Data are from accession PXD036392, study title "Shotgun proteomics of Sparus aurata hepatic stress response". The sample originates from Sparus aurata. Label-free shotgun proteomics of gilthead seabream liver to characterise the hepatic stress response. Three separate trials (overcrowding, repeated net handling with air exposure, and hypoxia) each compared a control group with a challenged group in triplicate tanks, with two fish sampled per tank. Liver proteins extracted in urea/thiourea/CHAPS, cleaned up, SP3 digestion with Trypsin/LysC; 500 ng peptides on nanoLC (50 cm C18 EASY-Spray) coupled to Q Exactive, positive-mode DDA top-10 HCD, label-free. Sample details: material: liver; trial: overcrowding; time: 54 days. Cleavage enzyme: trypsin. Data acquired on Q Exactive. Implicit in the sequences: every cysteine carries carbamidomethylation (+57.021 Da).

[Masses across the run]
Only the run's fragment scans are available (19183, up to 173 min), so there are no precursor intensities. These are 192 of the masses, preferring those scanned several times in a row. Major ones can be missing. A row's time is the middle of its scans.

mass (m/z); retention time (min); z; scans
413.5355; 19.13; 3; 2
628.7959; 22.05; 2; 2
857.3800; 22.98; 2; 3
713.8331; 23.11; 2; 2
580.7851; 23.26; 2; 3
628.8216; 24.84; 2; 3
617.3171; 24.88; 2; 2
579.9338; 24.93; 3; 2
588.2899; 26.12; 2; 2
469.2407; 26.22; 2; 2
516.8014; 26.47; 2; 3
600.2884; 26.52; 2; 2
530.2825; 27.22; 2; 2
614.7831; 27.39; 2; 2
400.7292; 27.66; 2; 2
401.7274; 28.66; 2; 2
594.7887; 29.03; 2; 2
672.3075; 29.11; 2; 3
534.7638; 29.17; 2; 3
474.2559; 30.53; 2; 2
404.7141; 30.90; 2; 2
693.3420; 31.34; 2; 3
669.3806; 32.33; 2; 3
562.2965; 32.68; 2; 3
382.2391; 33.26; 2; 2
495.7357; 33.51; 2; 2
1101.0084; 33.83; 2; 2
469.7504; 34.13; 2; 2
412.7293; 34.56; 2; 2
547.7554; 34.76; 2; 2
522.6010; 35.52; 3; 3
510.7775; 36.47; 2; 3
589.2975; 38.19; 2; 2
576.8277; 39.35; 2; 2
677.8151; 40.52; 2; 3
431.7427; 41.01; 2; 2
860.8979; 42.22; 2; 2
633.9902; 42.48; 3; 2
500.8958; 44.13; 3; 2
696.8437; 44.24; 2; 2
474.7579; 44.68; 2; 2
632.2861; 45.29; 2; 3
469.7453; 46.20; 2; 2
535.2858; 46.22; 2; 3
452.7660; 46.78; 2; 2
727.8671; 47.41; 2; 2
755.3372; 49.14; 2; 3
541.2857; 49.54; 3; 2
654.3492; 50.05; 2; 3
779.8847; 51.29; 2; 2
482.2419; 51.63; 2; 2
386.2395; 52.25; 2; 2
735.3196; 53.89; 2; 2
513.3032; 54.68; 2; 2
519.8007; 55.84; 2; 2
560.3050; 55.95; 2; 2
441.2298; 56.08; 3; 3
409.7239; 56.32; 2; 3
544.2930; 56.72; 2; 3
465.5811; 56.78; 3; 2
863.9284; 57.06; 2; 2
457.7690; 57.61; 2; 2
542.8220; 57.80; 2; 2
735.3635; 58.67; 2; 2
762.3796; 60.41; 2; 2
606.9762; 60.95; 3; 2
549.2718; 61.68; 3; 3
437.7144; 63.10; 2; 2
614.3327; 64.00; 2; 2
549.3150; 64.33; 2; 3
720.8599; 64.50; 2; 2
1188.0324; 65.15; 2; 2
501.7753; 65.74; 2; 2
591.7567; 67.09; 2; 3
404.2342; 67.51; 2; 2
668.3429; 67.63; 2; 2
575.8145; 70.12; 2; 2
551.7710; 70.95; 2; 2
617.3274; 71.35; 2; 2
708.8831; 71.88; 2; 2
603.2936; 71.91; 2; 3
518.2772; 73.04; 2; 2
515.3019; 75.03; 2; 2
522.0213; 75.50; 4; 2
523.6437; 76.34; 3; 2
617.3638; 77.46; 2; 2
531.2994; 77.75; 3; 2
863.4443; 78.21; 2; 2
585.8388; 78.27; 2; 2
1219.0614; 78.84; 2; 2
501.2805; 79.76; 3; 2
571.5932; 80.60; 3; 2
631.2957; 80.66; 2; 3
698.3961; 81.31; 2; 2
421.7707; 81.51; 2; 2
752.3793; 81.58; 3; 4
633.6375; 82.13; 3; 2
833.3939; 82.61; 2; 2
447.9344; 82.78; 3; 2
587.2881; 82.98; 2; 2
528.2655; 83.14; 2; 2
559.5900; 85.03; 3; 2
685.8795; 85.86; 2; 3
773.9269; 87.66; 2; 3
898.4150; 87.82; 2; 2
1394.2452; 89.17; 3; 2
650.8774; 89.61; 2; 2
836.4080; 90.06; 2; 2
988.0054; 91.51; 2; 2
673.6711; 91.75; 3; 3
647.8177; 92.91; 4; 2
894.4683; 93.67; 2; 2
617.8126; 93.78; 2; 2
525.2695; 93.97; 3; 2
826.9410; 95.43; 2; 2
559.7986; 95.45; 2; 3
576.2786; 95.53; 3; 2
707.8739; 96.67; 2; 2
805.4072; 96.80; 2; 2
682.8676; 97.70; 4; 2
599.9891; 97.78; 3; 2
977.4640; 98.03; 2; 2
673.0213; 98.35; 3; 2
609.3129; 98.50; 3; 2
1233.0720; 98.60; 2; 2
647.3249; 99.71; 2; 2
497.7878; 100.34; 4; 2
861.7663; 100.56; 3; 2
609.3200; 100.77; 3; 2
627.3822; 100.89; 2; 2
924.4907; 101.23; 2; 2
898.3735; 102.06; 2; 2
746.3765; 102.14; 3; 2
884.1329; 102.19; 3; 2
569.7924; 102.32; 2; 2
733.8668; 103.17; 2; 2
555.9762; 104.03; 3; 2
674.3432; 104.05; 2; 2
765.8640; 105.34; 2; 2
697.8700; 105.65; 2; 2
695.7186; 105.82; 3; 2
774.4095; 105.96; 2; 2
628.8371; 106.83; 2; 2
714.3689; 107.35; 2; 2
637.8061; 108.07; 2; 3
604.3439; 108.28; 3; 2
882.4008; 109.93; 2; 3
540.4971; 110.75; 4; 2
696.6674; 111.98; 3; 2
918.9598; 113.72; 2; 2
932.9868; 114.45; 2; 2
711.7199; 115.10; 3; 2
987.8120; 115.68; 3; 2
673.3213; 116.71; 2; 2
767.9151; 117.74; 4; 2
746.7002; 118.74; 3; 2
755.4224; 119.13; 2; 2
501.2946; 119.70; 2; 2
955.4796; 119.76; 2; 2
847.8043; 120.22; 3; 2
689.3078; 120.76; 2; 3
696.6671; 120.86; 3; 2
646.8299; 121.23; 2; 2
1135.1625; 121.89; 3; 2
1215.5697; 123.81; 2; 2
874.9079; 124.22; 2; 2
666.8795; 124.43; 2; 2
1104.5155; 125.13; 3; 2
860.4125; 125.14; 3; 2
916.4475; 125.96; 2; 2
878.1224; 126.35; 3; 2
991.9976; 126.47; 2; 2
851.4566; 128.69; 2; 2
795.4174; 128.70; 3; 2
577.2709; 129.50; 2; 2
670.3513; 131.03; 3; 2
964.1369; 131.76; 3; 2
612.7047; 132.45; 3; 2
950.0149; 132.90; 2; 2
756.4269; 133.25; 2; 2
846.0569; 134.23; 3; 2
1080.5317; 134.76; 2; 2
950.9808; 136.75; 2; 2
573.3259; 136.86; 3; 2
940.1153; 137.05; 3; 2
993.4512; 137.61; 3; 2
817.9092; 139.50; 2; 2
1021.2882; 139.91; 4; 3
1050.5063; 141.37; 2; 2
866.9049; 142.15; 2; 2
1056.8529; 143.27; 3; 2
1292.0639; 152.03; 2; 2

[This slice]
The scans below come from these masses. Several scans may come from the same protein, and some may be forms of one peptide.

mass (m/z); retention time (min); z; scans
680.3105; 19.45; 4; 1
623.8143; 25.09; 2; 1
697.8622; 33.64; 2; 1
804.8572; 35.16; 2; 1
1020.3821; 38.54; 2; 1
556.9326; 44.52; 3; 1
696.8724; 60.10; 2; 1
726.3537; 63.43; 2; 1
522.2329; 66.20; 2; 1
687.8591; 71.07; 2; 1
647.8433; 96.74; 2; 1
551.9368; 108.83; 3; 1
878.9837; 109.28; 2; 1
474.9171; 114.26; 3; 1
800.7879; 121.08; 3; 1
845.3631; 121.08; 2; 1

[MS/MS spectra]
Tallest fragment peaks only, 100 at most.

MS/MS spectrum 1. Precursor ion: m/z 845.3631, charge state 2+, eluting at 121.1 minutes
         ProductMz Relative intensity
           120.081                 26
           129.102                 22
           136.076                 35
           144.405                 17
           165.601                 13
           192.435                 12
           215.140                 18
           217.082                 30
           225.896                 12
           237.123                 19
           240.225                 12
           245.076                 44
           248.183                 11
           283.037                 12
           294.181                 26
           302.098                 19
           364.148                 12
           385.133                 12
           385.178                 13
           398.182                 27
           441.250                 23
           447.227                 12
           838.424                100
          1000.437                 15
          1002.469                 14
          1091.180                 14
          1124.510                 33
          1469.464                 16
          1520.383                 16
Labelled peaks: 294.181 (y2) | 441.250 (y3) | 838.424 (y6) | 1124.510 (y9) | 245.076 (b2) | 302.098 (b3) | 129.102 (y1-H2O) | 385.133 (b4-H2O) | 217.082 (a2) | 398.182 (PNW internal) | 120.081 (F immonium) | 136.076 (Y immonium)
Interpretation: DEGTYNGDPNWFFK (90%)
Source protein: Transgelin (TAGLN, A0A671TGS5)

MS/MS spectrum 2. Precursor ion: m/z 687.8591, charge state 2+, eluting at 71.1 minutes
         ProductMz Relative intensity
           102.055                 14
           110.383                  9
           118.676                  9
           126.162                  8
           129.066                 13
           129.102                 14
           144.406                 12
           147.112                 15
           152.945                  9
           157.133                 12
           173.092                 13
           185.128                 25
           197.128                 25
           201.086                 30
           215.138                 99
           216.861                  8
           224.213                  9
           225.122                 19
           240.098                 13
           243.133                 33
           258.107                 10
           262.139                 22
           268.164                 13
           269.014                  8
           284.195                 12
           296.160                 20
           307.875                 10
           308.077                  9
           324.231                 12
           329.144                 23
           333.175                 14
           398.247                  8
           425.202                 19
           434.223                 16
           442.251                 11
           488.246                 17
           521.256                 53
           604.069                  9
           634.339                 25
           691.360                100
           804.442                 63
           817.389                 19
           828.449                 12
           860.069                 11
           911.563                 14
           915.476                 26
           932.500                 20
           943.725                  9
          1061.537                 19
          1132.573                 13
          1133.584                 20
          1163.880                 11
Labelled peaks: 147.112 (y1) | 262.139 (y2) | 333.175 (y3) | 434.223 (y4) | 521.256 (y5) | 634.339 (y6) | 691.360 (y7) | 804.442 (y8) | 932.500 (y9) | 1061.537 (y10) | 1132.573 (y11) | 243.133 (b2) | 129.102 (y1-H2O) | 915.476 (y9-NH3) | 225.122 (b2-H2O) | 296.160 (b3-H2O) | 425.202 (b4-H2O) | 102.055 (a1) | 215.138 (a2) | 157.133 (LA-CO internal) | 173.092 (TA internal) | 185.128 (LA internal) | 201.086 (AE internal) | 240.098 (EQ-H2O internal) | 258.107 (EQ internal) | 284.195 (LGL internal) | 329.144 (AEQ internal)
Interpretation: ELAEQLGLSTADK (99%)
Source protein: Eukaryotic translation initiation factor 3 subunit G (EIF3G, A0A671WZM3)

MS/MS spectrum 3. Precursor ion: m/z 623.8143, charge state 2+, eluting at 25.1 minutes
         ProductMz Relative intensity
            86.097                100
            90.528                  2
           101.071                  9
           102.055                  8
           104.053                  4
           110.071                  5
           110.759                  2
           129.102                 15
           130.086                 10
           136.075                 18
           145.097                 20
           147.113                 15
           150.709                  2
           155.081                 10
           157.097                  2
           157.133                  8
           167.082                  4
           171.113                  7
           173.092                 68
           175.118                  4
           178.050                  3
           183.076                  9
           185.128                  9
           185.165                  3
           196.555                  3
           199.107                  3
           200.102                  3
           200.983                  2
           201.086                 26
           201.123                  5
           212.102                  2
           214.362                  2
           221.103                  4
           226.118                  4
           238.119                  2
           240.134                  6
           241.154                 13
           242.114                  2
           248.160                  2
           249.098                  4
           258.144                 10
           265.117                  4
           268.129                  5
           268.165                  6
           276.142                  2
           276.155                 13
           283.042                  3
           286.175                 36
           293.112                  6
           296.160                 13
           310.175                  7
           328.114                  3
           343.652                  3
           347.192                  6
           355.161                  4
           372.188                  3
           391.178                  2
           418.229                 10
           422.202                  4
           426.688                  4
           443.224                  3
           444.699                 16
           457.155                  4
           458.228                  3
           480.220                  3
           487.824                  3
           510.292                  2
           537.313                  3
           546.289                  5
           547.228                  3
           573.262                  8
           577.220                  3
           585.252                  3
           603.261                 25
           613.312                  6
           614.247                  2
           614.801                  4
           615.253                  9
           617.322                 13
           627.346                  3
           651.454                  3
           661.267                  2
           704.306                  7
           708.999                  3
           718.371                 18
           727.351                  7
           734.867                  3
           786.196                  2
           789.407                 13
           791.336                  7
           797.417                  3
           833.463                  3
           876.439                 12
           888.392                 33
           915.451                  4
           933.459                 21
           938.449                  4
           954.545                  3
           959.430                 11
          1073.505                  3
Labelled peaks: 147.113 (y1) | 276.155 (y2) | 347.192 (y3) | 418.229 (y4) | 546.289 (y5) | 617.322 (y6) | 718.371 (y7) | 789.407 (y8) | 876.439 (y9) | 933.459 (y10) | 201.086 (b2) | 458.228 (b5) | 129.102 (y1-H2O) | 130.086 (y1-NH3) | 258.144 (y2-H2O) | 915.451 (y10-H2O) | 183.076 (b2-H2O) | 296.160 (b3-H2O) | 102.055 (a1) | 173.092 (a2) | 286.175 (a3) | 157.133 (AL-CO internal) | 171.113 (LG internal) | 185.128 (AL internal) | 200.102 (AQ internal) | 372.188 (ATAQ internal) | 86.097 (L/I immonium) | 101.071 (Q immonium)
Interpretation: EALGSATAQAAEK (99%)
Source protein: Vacuolar protein sorting 13 homolog C (VPS13C, A0A671VVB0)

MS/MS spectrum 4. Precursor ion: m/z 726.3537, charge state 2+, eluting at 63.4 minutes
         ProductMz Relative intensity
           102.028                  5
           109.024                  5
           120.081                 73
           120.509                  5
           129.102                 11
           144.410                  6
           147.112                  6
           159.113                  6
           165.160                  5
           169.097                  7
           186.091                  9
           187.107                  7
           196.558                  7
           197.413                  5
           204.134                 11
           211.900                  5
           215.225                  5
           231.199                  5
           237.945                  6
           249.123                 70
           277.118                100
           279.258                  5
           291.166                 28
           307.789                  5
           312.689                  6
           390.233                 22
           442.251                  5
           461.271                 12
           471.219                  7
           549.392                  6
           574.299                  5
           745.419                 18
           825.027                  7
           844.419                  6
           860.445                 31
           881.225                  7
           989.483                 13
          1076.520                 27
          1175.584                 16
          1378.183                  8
Labelled peaks: 147.112 (y1) | 204.134 (y2) | 291.166 (y3) | 390.233 (y4) | 461.271 (y5) | 745.419 (y8) | 860.445 (y9) | 989.483 (y10) | 1076.520 (y11) | 1175.584 (y12) | 277.118 (b2) | 129.102 (y1-H2O) | 187.107 (y2-NH3) | 249.123 (a2) | 120.081 (F immonium)
Interpretation: FEVSEN(+0.98)GNLAVSGK (99%)
Source protein: Fatty acid synthase (FASN, A0A671VHI6)

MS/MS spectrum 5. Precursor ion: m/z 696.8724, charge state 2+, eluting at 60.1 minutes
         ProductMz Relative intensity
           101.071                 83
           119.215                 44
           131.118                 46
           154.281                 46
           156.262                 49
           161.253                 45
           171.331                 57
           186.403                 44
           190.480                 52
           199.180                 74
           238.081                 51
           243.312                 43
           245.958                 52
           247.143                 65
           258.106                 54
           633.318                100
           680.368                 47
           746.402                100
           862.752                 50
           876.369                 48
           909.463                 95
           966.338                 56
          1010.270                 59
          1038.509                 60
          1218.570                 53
Labelled peaks: 633.318 (y6) | 746.402 (y7) | 909.463 (y8) | 1038.509 (y9) | 199.180 (a2) | 258.106 (EGA internal) | 101.071 (Q immonium)
Interpretation: ILQEYITQEGAK (90%)
Source protein: AP-1 complex subunit mu-2 (AP1M2, A0A671YQC3)

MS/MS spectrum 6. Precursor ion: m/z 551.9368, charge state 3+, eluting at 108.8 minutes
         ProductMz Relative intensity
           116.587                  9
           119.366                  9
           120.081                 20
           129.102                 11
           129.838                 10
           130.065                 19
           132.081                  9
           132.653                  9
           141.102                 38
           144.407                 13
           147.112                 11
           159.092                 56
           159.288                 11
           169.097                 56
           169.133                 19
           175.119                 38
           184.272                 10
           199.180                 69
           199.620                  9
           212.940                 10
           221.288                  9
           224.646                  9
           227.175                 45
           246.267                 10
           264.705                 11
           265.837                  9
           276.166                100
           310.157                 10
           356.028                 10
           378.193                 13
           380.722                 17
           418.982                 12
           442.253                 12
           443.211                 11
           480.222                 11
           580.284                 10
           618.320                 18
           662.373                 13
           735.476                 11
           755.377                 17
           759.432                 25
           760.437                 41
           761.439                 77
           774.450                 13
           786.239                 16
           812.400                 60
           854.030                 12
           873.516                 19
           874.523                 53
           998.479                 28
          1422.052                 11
Labelled peaks: 175.119 (y1) | 276.166 (y2) | 618.320 (y5) | 755.377 (y6) | 378.193 (y6++) | 812.400 (y7) | 998.479 (y8) | 169.097 (b2) | 141.102 (a2) | 480.222 (HNLD internal) | 159.092 (W immonium)
Interpretation: PALMGWWGHNLDTR (99%)
Source protein: Kynureninase (KYNU, A0A671YUM8)

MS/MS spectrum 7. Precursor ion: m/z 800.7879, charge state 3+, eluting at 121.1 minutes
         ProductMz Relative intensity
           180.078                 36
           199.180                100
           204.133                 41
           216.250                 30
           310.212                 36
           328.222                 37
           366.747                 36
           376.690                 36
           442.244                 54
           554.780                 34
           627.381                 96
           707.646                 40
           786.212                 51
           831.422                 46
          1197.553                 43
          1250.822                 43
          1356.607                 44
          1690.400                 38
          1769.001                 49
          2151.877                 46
Labelled peaks: 204.133 (y2) | 627.381 (y6) | 328.222 (b3) | 310.212 (b3-H2O) | 199.180 (a2)
Interpretation: LITLSLVANPSHLEAVDPVVQGK (60%)
Source protein: 2-oxoglutarate dehydrogenase complex component E1 (ogdh, A0A671YPJ8), if the peptide is right

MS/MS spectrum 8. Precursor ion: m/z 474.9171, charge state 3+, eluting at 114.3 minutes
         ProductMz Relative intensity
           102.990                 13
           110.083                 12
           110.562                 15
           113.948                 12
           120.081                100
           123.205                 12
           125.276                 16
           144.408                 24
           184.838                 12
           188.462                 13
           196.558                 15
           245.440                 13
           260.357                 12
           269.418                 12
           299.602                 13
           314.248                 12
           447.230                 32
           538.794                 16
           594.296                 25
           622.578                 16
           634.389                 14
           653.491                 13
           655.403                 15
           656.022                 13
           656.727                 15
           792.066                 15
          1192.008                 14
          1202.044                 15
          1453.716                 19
Labelled peaks: 447.230 (y4) | 594.296 (y5) | 120.081 (F immonium)
Interpretation: FPLLSAEAFANSR (60%)
Source protein: Fatty acid synthase (FASN, A0A671VHI6), if the peptide is right

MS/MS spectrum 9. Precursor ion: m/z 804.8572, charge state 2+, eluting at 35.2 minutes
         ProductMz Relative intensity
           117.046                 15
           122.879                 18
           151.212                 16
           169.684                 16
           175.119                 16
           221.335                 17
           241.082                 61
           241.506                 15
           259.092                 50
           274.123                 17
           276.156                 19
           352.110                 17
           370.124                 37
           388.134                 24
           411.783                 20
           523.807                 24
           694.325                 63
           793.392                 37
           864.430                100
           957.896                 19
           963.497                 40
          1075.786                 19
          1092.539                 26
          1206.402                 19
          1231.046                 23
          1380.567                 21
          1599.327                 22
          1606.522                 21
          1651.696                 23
Labelled peaks: 276.156 (y2) | 694.325 (y6) | 793.392 (y7) | 864.430 (y8) | 963.497 (y9) | 1092.539 (y10) | 259.092 (b2) | 388.134 (b3) | 241.082 (b2-H2O) | 370.124 (b3-H2O)
Interpretation: EEEEEVAVTESTEK (99%)
Source protein: Nucleolar protein 58 (NOP58, A0A671Z2C6)

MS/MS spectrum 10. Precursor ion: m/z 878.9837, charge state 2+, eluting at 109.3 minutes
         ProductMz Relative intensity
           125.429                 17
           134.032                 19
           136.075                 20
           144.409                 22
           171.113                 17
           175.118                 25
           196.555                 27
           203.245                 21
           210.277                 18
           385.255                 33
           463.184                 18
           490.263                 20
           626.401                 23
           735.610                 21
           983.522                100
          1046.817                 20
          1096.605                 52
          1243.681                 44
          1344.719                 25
Labelled peaks: 175.118 (y1) | 385.255 (y3) | 626.401 (y6) | 983.522 (y10) | 1096.605 (y11) | 1243.681 (y12) | 1344.719 (y13) | 171.113 (IG internal)
Interpretation: LPTTTFIGGNEGALPLR (90%)
Source protein: 2-oxoglutarate dehydrogenase complex component E1 (ogdh, A0A671YPJ8)

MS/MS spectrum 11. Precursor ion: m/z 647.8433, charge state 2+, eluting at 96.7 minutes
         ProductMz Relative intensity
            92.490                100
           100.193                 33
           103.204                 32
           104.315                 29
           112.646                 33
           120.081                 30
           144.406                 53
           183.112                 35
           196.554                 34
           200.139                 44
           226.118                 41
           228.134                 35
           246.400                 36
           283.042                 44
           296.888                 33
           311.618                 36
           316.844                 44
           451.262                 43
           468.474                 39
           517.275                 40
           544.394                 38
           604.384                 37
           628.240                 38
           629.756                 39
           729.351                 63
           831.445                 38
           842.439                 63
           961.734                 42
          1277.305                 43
Labelled peaks: 451.262 (y3) | 729.351 (y5) | 842.439 (y6) | 228.134 (b2) | 200.139 (a2)
Interpretation: INPQLYDYLR (90%)
Source protein: Si:dkey-266f7.9 (si:dkey-266f7.9, A0A671VY99)

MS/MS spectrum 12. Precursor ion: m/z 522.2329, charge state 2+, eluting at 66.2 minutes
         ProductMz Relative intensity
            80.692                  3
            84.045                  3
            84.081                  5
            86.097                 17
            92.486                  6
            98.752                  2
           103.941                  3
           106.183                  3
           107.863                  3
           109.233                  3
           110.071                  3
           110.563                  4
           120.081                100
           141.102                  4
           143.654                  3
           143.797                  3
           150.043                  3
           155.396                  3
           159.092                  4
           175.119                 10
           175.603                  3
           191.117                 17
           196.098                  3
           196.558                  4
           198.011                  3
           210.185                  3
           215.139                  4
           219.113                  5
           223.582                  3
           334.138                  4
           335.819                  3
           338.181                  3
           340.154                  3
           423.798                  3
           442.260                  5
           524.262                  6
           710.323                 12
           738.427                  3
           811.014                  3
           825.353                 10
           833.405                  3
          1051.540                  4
Labelled peaks: 175.119 (y1) | 338.181 (y2) | 524.262 (y3) | 710.323 (y5) | 825.353 (y6) | 219.113 (b2) | 334.138 (b3) | 191.117 (a2) | 84.045 (E-H2O immonium) | 120.081 (F immonium) | 159.092 (W immonium)
Interpretation: FADGEWYR (99%)
Source protein: Staphylococcal nuclease domain-containing protein (SND1, A0A671Z3A8)

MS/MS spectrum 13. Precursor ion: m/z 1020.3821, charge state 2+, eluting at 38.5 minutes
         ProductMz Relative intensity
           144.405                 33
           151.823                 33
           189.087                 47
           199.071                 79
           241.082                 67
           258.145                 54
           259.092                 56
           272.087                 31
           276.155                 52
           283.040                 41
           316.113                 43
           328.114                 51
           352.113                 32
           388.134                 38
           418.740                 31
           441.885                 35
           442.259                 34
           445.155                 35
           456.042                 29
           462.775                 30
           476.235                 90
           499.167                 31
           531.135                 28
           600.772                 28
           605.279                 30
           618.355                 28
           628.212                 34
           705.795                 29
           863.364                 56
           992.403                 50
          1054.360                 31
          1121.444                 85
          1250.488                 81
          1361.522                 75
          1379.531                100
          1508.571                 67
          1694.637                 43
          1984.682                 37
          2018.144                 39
Labelled peaks: 276.155 (y2) | 476.235 (y4) | 605.279 (y5) | 863.364 (y7) | 992.403 (y8) | 1121.444 (y9) | 1250.488 (y10) | 1379.531 (y11) | 1508.571 (y12) | 1694.637 (y14) | 258.145 (y2-H2O) | 1361.522 (y11-H2O) | 199.071 (b2-H2O) | 328.114 (b3-H2O) | 189.087 (a2) | 241.082 (EE-H2O internal) | 259.092 (EE internal) | 316.113 (EGE internal) | 388.134 (EEE internal) | 445.155 (EGEE internal)
Interpretation: DTEGEEEEEEEEEAEEK (99%)
Source protein: Calreticulin (LOC115592024, A0A671Y4D4)

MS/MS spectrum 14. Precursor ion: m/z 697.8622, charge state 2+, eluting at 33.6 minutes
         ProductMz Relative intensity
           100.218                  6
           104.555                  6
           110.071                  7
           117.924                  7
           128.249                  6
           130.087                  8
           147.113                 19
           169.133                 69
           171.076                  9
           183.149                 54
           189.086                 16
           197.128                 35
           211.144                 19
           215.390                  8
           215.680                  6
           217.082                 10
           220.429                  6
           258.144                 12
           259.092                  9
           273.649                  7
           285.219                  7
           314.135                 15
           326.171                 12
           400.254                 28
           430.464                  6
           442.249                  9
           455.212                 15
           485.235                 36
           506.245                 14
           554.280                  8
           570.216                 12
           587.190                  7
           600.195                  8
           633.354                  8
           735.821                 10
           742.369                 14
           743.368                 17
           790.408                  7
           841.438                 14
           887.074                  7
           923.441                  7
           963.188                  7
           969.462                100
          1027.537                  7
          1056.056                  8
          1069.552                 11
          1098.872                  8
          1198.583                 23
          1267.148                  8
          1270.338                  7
Labelled peaks: 147.113 (y1) | 506.245 (y4) | 742.369 (y6) | 841.438 (y7) | 1069.552 (y9) | 1198.583 (y10) | 197.128 (b2) | 326.171 (b3) | 455.212 (b4) | 554.280 (b5) | 790.408 (b7) | 130.087 (y1-NH3) | 258.144 (y2-H2O) | 169.133 (a2) | 110.071 (H immonium)
Interpretation: PVEEVVHVTEEK (99%)
Source protein: Staphylococcal nuclease domain-containing protein (SND1, A0A671Z3A8)

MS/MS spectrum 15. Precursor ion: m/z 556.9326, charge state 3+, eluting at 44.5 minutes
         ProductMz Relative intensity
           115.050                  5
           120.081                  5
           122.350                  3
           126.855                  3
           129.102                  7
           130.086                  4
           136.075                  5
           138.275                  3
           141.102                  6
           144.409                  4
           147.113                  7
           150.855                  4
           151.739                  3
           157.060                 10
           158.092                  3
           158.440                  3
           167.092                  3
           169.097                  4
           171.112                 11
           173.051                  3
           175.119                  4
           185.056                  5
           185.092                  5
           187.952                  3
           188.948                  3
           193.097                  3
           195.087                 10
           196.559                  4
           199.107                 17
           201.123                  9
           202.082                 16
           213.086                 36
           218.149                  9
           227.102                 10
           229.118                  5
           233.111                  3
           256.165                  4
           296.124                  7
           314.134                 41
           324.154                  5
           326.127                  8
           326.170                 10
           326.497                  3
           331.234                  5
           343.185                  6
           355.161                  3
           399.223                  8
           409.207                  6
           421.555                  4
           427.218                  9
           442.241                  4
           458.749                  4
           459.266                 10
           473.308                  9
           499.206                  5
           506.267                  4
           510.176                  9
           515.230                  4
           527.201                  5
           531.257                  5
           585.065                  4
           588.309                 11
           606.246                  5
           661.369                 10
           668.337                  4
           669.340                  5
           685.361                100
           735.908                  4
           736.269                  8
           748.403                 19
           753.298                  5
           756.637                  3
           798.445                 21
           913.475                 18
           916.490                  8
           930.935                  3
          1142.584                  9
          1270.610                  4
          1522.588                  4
Labelled peaks: 147.113 (y1) | 218.149 (y2) | 331.234 (y3) | 473.308 (y5) | 661.369 (y7) | 748.403 (y8) | 916.490 (y10) | 458.749 (y10++) | 1142.584 (y12) | 202.082 (b2) | 527.201 (b5) | 753.298 (b7) | 129.102 (y1-H2O) | 130.086 (y1-NH3) | 201.123 (y2-NH3) | 185.056 (b2-NH3) | 510.176 (b5-NH3) | 606.246 (b6-H2O) | 736.269 (b7-NH3) | 499.206 (a5) | 256.165 (AAL internal) | 324.154 (PEP internal) | 326.127 (MGH internal) | 515.230 (PASGMA internal)
Interpretation: SNMGHPEPASGMAALAK (99%)
Source protein: Fatty acid synthase (FASN, A0A671VHI6)

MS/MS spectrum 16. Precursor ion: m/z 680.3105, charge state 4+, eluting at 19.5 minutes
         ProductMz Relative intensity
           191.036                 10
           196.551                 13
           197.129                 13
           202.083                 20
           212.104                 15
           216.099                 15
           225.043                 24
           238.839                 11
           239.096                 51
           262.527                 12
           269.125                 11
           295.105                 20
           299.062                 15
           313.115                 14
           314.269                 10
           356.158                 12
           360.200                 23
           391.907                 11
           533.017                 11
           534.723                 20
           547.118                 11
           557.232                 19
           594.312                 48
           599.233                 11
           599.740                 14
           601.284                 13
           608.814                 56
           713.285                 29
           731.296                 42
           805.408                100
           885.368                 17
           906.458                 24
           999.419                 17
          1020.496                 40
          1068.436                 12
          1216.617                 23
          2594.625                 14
Labelled peaks: 360.200 (y3) | 594.312 (y5) | 805.408 (y7) | 906.458 (y8) | 1020.496 (y9) | 1216.617 (y11) | 608.814 (y11++) | 557.232 (b6) | 731.296 (b8) | 885.368 (b10) | 999.419 (b11) | 713.285 (b8-H2O) | 1068.436 (b12-H2O) | 534.723 (b12-H2O++) | 197.129 (PV internal) | 202.083 (NS internal) | 212.104 (PN internal) | 216.099 (SQ internal) | 269.125 (PGN internal) | 356.158 (SPGN internal)
Interpretation: SGSTHSSSPGNSQNSSPVNTPNPHGQR (90%)
Source protein: RNA binding motif protein 7 (rbm7, A0A671V2D2)

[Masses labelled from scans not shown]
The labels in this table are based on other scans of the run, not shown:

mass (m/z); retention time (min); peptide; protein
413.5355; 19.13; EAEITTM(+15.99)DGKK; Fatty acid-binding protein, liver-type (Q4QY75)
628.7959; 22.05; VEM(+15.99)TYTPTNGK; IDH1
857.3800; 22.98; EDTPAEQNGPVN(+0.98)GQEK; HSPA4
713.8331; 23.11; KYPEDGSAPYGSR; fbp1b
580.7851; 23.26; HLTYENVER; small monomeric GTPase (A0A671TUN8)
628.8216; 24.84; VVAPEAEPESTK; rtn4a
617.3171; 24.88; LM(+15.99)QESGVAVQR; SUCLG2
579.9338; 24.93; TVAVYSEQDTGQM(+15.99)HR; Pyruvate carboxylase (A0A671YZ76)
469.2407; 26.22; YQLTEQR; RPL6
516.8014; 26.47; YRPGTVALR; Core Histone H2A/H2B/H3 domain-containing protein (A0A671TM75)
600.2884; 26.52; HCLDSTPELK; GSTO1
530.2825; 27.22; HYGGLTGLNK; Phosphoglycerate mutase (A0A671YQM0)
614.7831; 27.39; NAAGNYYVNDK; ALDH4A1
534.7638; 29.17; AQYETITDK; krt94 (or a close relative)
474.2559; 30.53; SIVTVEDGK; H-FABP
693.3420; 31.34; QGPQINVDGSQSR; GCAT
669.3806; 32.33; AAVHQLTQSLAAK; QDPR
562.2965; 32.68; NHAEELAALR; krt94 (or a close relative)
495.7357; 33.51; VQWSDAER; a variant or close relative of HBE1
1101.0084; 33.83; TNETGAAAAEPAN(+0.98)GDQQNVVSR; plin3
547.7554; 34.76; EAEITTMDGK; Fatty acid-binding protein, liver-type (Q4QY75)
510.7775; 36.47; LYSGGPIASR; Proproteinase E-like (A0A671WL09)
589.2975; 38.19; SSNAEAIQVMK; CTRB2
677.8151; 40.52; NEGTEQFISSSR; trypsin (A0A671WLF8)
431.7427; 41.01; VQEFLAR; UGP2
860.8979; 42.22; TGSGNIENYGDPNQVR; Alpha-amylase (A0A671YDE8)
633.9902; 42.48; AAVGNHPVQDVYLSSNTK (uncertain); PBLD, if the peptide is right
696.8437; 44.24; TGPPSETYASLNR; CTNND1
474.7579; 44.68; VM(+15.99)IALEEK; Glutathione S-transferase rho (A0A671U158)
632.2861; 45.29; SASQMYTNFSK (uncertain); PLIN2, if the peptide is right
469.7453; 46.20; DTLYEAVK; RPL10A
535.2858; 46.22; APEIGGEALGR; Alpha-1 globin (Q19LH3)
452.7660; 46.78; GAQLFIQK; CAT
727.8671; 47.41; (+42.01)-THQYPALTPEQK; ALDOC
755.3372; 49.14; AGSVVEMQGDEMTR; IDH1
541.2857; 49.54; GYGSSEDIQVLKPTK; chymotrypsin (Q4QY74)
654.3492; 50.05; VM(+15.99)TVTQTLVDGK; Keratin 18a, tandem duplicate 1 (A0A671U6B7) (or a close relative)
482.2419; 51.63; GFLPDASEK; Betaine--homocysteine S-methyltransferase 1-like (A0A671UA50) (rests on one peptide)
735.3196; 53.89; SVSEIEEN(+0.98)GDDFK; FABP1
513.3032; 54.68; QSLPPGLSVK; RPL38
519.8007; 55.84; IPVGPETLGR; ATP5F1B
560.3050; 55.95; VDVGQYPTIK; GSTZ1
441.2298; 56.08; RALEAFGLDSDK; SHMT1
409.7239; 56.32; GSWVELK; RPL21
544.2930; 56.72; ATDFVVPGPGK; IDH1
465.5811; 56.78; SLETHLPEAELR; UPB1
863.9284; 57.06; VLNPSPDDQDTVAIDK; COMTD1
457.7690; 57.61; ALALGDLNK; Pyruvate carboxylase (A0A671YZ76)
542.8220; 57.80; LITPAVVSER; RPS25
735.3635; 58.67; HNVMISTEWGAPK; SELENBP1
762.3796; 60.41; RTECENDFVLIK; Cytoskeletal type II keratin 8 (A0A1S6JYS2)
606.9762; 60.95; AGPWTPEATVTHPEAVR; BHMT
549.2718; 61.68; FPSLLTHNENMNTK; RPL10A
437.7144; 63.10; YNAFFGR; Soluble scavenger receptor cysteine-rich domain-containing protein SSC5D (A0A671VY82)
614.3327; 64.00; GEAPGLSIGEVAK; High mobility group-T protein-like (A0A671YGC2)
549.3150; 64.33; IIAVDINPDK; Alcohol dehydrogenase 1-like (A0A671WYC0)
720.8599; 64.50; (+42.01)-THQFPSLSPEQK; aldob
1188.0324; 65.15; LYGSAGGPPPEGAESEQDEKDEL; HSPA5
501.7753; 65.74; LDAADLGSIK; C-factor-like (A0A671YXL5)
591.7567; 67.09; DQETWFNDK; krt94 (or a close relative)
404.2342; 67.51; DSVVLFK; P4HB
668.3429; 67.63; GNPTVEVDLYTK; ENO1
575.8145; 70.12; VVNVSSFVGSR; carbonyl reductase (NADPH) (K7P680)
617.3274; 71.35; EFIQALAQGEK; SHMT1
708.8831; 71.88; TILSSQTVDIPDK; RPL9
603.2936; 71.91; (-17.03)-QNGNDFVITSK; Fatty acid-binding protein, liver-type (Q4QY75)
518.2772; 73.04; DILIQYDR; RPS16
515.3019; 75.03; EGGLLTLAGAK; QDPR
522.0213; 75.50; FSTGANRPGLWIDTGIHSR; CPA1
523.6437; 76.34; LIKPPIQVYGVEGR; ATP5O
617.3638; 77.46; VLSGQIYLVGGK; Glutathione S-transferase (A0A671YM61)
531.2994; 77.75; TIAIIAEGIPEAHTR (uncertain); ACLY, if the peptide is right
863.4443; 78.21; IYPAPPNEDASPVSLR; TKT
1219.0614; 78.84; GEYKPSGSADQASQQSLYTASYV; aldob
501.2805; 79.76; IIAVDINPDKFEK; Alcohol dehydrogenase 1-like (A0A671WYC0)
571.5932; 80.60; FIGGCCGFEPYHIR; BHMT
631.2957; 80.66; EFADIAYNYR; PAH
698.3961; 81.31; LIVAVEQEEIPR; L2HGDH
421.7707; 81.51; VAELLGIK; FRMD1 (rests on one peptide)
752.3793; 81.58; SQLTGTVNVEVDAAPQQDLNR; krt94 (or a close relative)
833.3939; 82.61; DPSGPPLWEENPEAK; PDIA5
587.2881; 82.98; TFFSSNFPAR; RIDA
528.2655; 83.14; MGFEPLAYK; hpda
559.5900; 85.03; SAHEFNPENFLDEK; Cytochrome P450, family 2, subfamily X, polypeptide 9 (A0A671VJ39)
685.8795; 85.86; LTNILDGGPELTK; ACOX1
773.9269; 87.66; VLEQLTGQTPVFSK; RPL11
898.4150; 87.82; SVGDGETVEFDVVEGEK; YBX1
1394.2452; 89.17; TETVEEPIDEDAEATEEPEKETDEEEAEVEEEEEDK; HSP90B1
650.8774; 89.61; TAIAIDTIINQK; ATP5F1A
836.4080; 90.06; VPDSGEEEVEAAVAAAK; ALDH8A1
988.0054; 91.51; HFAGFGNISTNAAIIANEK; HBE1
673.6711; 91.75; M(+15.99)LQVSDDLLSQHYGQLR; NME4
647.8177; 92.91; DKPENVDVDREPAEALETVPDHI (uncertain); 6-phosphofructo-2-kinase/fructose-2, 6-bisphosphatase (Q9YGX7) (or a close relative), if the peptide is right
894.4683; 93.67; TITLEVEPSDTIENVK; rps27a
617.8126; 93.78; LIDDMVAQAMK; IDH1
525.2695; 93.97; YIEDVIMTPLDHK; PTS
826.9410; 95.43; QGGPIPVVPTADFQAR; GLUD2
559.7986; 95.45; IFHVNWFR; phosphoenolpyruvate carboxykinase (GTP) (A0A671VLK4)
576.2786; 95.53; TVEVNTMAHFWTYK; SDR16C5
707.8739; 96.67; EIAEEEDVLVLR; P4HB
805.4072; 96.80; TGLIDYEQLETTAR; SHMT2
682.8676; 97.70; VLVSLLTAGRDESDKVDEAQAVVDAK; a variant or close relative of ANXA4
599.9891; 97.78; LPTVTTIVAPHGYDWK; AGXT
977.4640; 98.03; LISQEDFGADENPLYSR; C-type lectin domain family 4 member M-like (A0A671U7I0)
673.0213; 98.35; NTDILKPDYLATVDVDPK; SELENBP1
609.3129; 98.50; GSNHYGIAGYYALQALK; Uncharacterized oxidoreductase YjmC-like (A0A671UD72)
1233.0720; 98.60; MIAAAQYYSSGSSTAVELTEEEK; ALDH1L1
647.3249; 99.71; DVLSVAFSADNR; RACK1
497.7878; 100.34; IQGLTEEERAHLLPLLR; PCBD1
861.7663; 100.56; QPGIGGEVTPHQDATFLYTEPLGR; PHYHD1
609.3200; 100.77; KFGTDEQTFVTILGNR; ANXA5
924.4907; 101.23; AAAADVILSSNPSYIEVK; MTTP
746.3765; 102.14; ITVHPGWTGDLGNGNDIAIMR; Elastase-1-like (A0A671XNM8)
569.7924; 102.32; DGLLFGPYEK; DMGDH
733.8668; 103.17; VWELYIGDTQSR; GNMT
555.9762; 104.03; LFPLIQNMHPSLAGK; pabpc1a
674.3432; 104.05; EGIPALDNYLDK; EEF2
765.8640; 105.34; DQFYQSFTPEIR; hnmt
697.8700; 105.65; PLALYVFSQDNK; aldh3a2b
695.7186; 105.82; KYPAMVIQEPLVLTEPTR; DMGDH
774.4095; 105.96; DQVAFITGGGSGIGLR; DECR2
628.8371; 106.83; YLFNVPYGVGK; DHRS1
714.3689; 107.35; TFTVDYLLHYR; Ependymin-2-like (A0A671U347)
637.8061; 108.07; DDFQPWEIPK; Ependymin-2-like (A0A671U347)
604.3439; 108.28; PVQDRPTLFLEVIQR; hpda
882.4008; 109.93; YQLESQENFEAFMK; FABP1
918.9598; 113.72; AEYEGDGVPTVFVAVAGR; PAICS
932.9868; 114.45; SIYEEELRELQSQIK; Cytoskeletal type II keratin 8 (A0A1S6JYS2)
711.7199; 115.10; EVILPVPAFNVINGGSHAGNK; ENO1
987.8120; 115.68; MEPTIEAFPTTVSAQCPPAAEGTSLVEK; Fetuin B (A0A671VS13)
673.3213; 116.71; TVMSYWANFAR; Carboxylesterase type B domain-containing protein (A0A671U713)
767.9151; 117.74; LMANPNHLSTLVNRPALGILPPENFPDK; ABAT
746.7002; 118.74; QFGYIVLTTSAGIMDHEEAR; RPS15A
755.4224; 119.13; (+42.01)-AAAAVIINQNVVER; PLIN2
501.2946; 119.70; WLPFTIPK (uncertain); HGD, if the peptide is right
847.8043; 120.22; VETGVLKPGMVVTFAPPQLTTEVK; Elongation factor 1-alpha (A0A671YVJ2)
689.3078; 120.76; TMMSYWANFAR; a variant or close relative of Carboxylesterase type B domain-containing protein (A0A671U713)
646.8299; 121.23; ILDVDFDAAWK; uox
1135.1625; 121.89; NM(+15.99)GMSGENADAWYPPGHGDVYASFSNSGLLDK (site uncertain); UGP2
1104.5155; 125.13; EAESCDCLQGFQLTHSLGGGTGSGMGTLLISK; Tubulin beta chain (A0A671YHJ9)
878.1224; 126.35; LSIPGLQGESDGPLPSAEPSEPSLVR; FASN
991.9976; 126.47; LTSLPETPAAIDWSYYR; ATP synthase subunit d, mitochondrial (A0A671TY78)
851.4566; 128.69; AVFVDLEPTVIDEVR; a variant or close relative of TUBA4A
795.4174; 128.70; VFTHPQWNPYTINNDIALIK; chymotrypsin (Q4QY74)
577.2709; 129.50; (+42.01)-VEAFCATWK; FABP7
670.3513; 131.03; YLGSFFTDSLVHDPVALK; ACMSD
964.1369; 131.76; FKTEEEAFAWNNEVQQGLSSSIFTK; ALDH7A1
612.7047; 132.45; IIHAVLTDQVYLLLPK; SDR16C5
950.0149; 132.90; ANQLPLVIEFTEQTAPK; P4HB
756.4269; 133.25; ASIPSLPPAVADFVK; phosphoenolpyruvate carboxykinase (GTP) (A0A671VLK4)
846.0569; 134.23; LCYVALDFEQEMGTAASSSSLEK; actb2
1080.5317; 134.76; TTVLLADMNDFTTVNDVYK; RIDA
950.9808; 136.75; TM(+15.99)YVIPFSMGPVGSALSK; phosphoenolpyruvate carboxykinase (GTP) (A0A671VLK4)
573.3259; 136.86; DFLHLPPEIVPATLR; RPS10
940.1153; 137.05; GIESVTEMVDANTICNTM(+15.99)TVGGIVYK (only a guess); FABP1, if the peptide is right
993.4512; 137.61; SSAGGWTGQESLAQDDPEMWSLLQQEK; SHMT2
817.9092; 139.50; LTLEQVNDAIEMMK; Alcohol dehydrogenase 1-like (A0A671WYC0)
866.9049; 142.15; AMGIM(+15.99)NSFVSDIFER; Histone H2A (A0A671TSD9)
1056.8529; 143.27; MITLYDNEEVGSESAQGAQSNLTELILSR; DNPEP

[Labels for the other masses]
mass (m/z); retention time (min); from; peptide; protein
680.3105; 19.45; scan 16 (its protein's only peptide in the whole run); SGSTHSSSPGNSQNSSPVNTPNPHGQR; rbm7 (rests on one peptide)
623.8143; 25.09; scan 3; EALGSATAQAAEK; VPS13C
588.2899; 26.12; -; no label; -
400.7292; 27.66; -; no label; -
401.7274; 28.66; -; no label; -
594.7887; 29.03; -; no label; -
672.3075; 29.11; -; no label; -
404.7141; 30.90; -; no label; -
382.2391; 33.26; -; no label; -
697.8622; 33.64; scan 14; PVEEVVHVTEEK; SND1
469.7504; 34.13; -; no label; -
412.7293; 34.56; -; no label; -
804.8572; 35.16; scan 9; EEEEEVAVTESTEK; NOP58
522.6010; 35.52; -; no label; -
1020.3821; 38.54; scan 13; DTEGEEEEEEEEEAEEK; Calreticulin (A0A671Y4D4)
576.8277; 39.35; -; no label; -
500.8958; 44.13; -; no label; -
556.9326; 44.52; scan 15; SNMGHPEPASGMAALAK; FASN
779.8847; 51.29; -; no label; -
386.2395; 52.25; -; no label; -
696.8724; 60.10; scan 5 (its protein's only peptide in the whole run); ILQEYITQEGAK; AP1M2 (rests on one peptide)
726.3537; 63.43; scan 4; FEVSEN(+0.98)GNLAVSGK; FASN
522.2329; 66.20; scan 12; FADGEWYR; SND1
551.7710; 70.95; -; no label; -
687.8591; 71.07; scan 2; ELAEQLGLSTADK; EIF3G
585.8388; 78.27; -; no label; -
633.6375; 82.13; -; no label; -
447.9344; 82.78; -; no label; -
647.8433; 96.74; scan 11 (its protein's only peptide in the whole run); INPQLYDYLR; si:dkey-266f7.9 (rests on one peptide)
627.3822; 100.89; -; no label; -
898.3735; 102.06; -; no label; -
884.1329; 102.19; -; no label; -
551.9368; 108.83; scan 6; PALMGWWGHNLDTR; KYNU
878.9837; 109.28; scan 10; LPTTTFIGGNEGALPLR; ogdh
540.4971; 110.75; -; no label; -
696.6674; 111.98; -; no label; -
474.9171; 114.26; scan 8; FPLLSAEAFANSR (uncertain); FASN, if the peptide is right
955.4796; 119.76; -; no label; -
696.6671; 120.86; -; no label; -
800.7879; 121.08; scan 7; LITLSLVANPSHLEAVDPVVQGK (uncertain); ogdh, if the peptide is right
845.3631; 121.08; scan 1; DEGTYNGDPNWFFK; TAGLN
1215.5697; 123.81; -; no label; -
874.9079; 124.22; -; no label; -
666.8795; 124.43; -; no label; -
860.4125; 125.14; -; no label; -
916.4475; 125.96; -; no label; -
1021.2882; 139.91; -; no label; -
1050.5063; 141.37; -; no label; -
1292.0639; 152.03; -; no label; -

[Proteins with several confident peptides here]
- Scans 4 and 15: 2 peptides of Fatty acid synthase (FASN, A0A671VHI6). These scans cover residues 327-343 and 923-936 of its 2493 residues. Scan 8 may belong here too.
- Scans 12 and 14: 2 peptides of Staphylococcal nuclease domain-containing protein (SND1, A0A671Z3A8). These scans cover residues 666-677 and 741-748 of its 911 residues.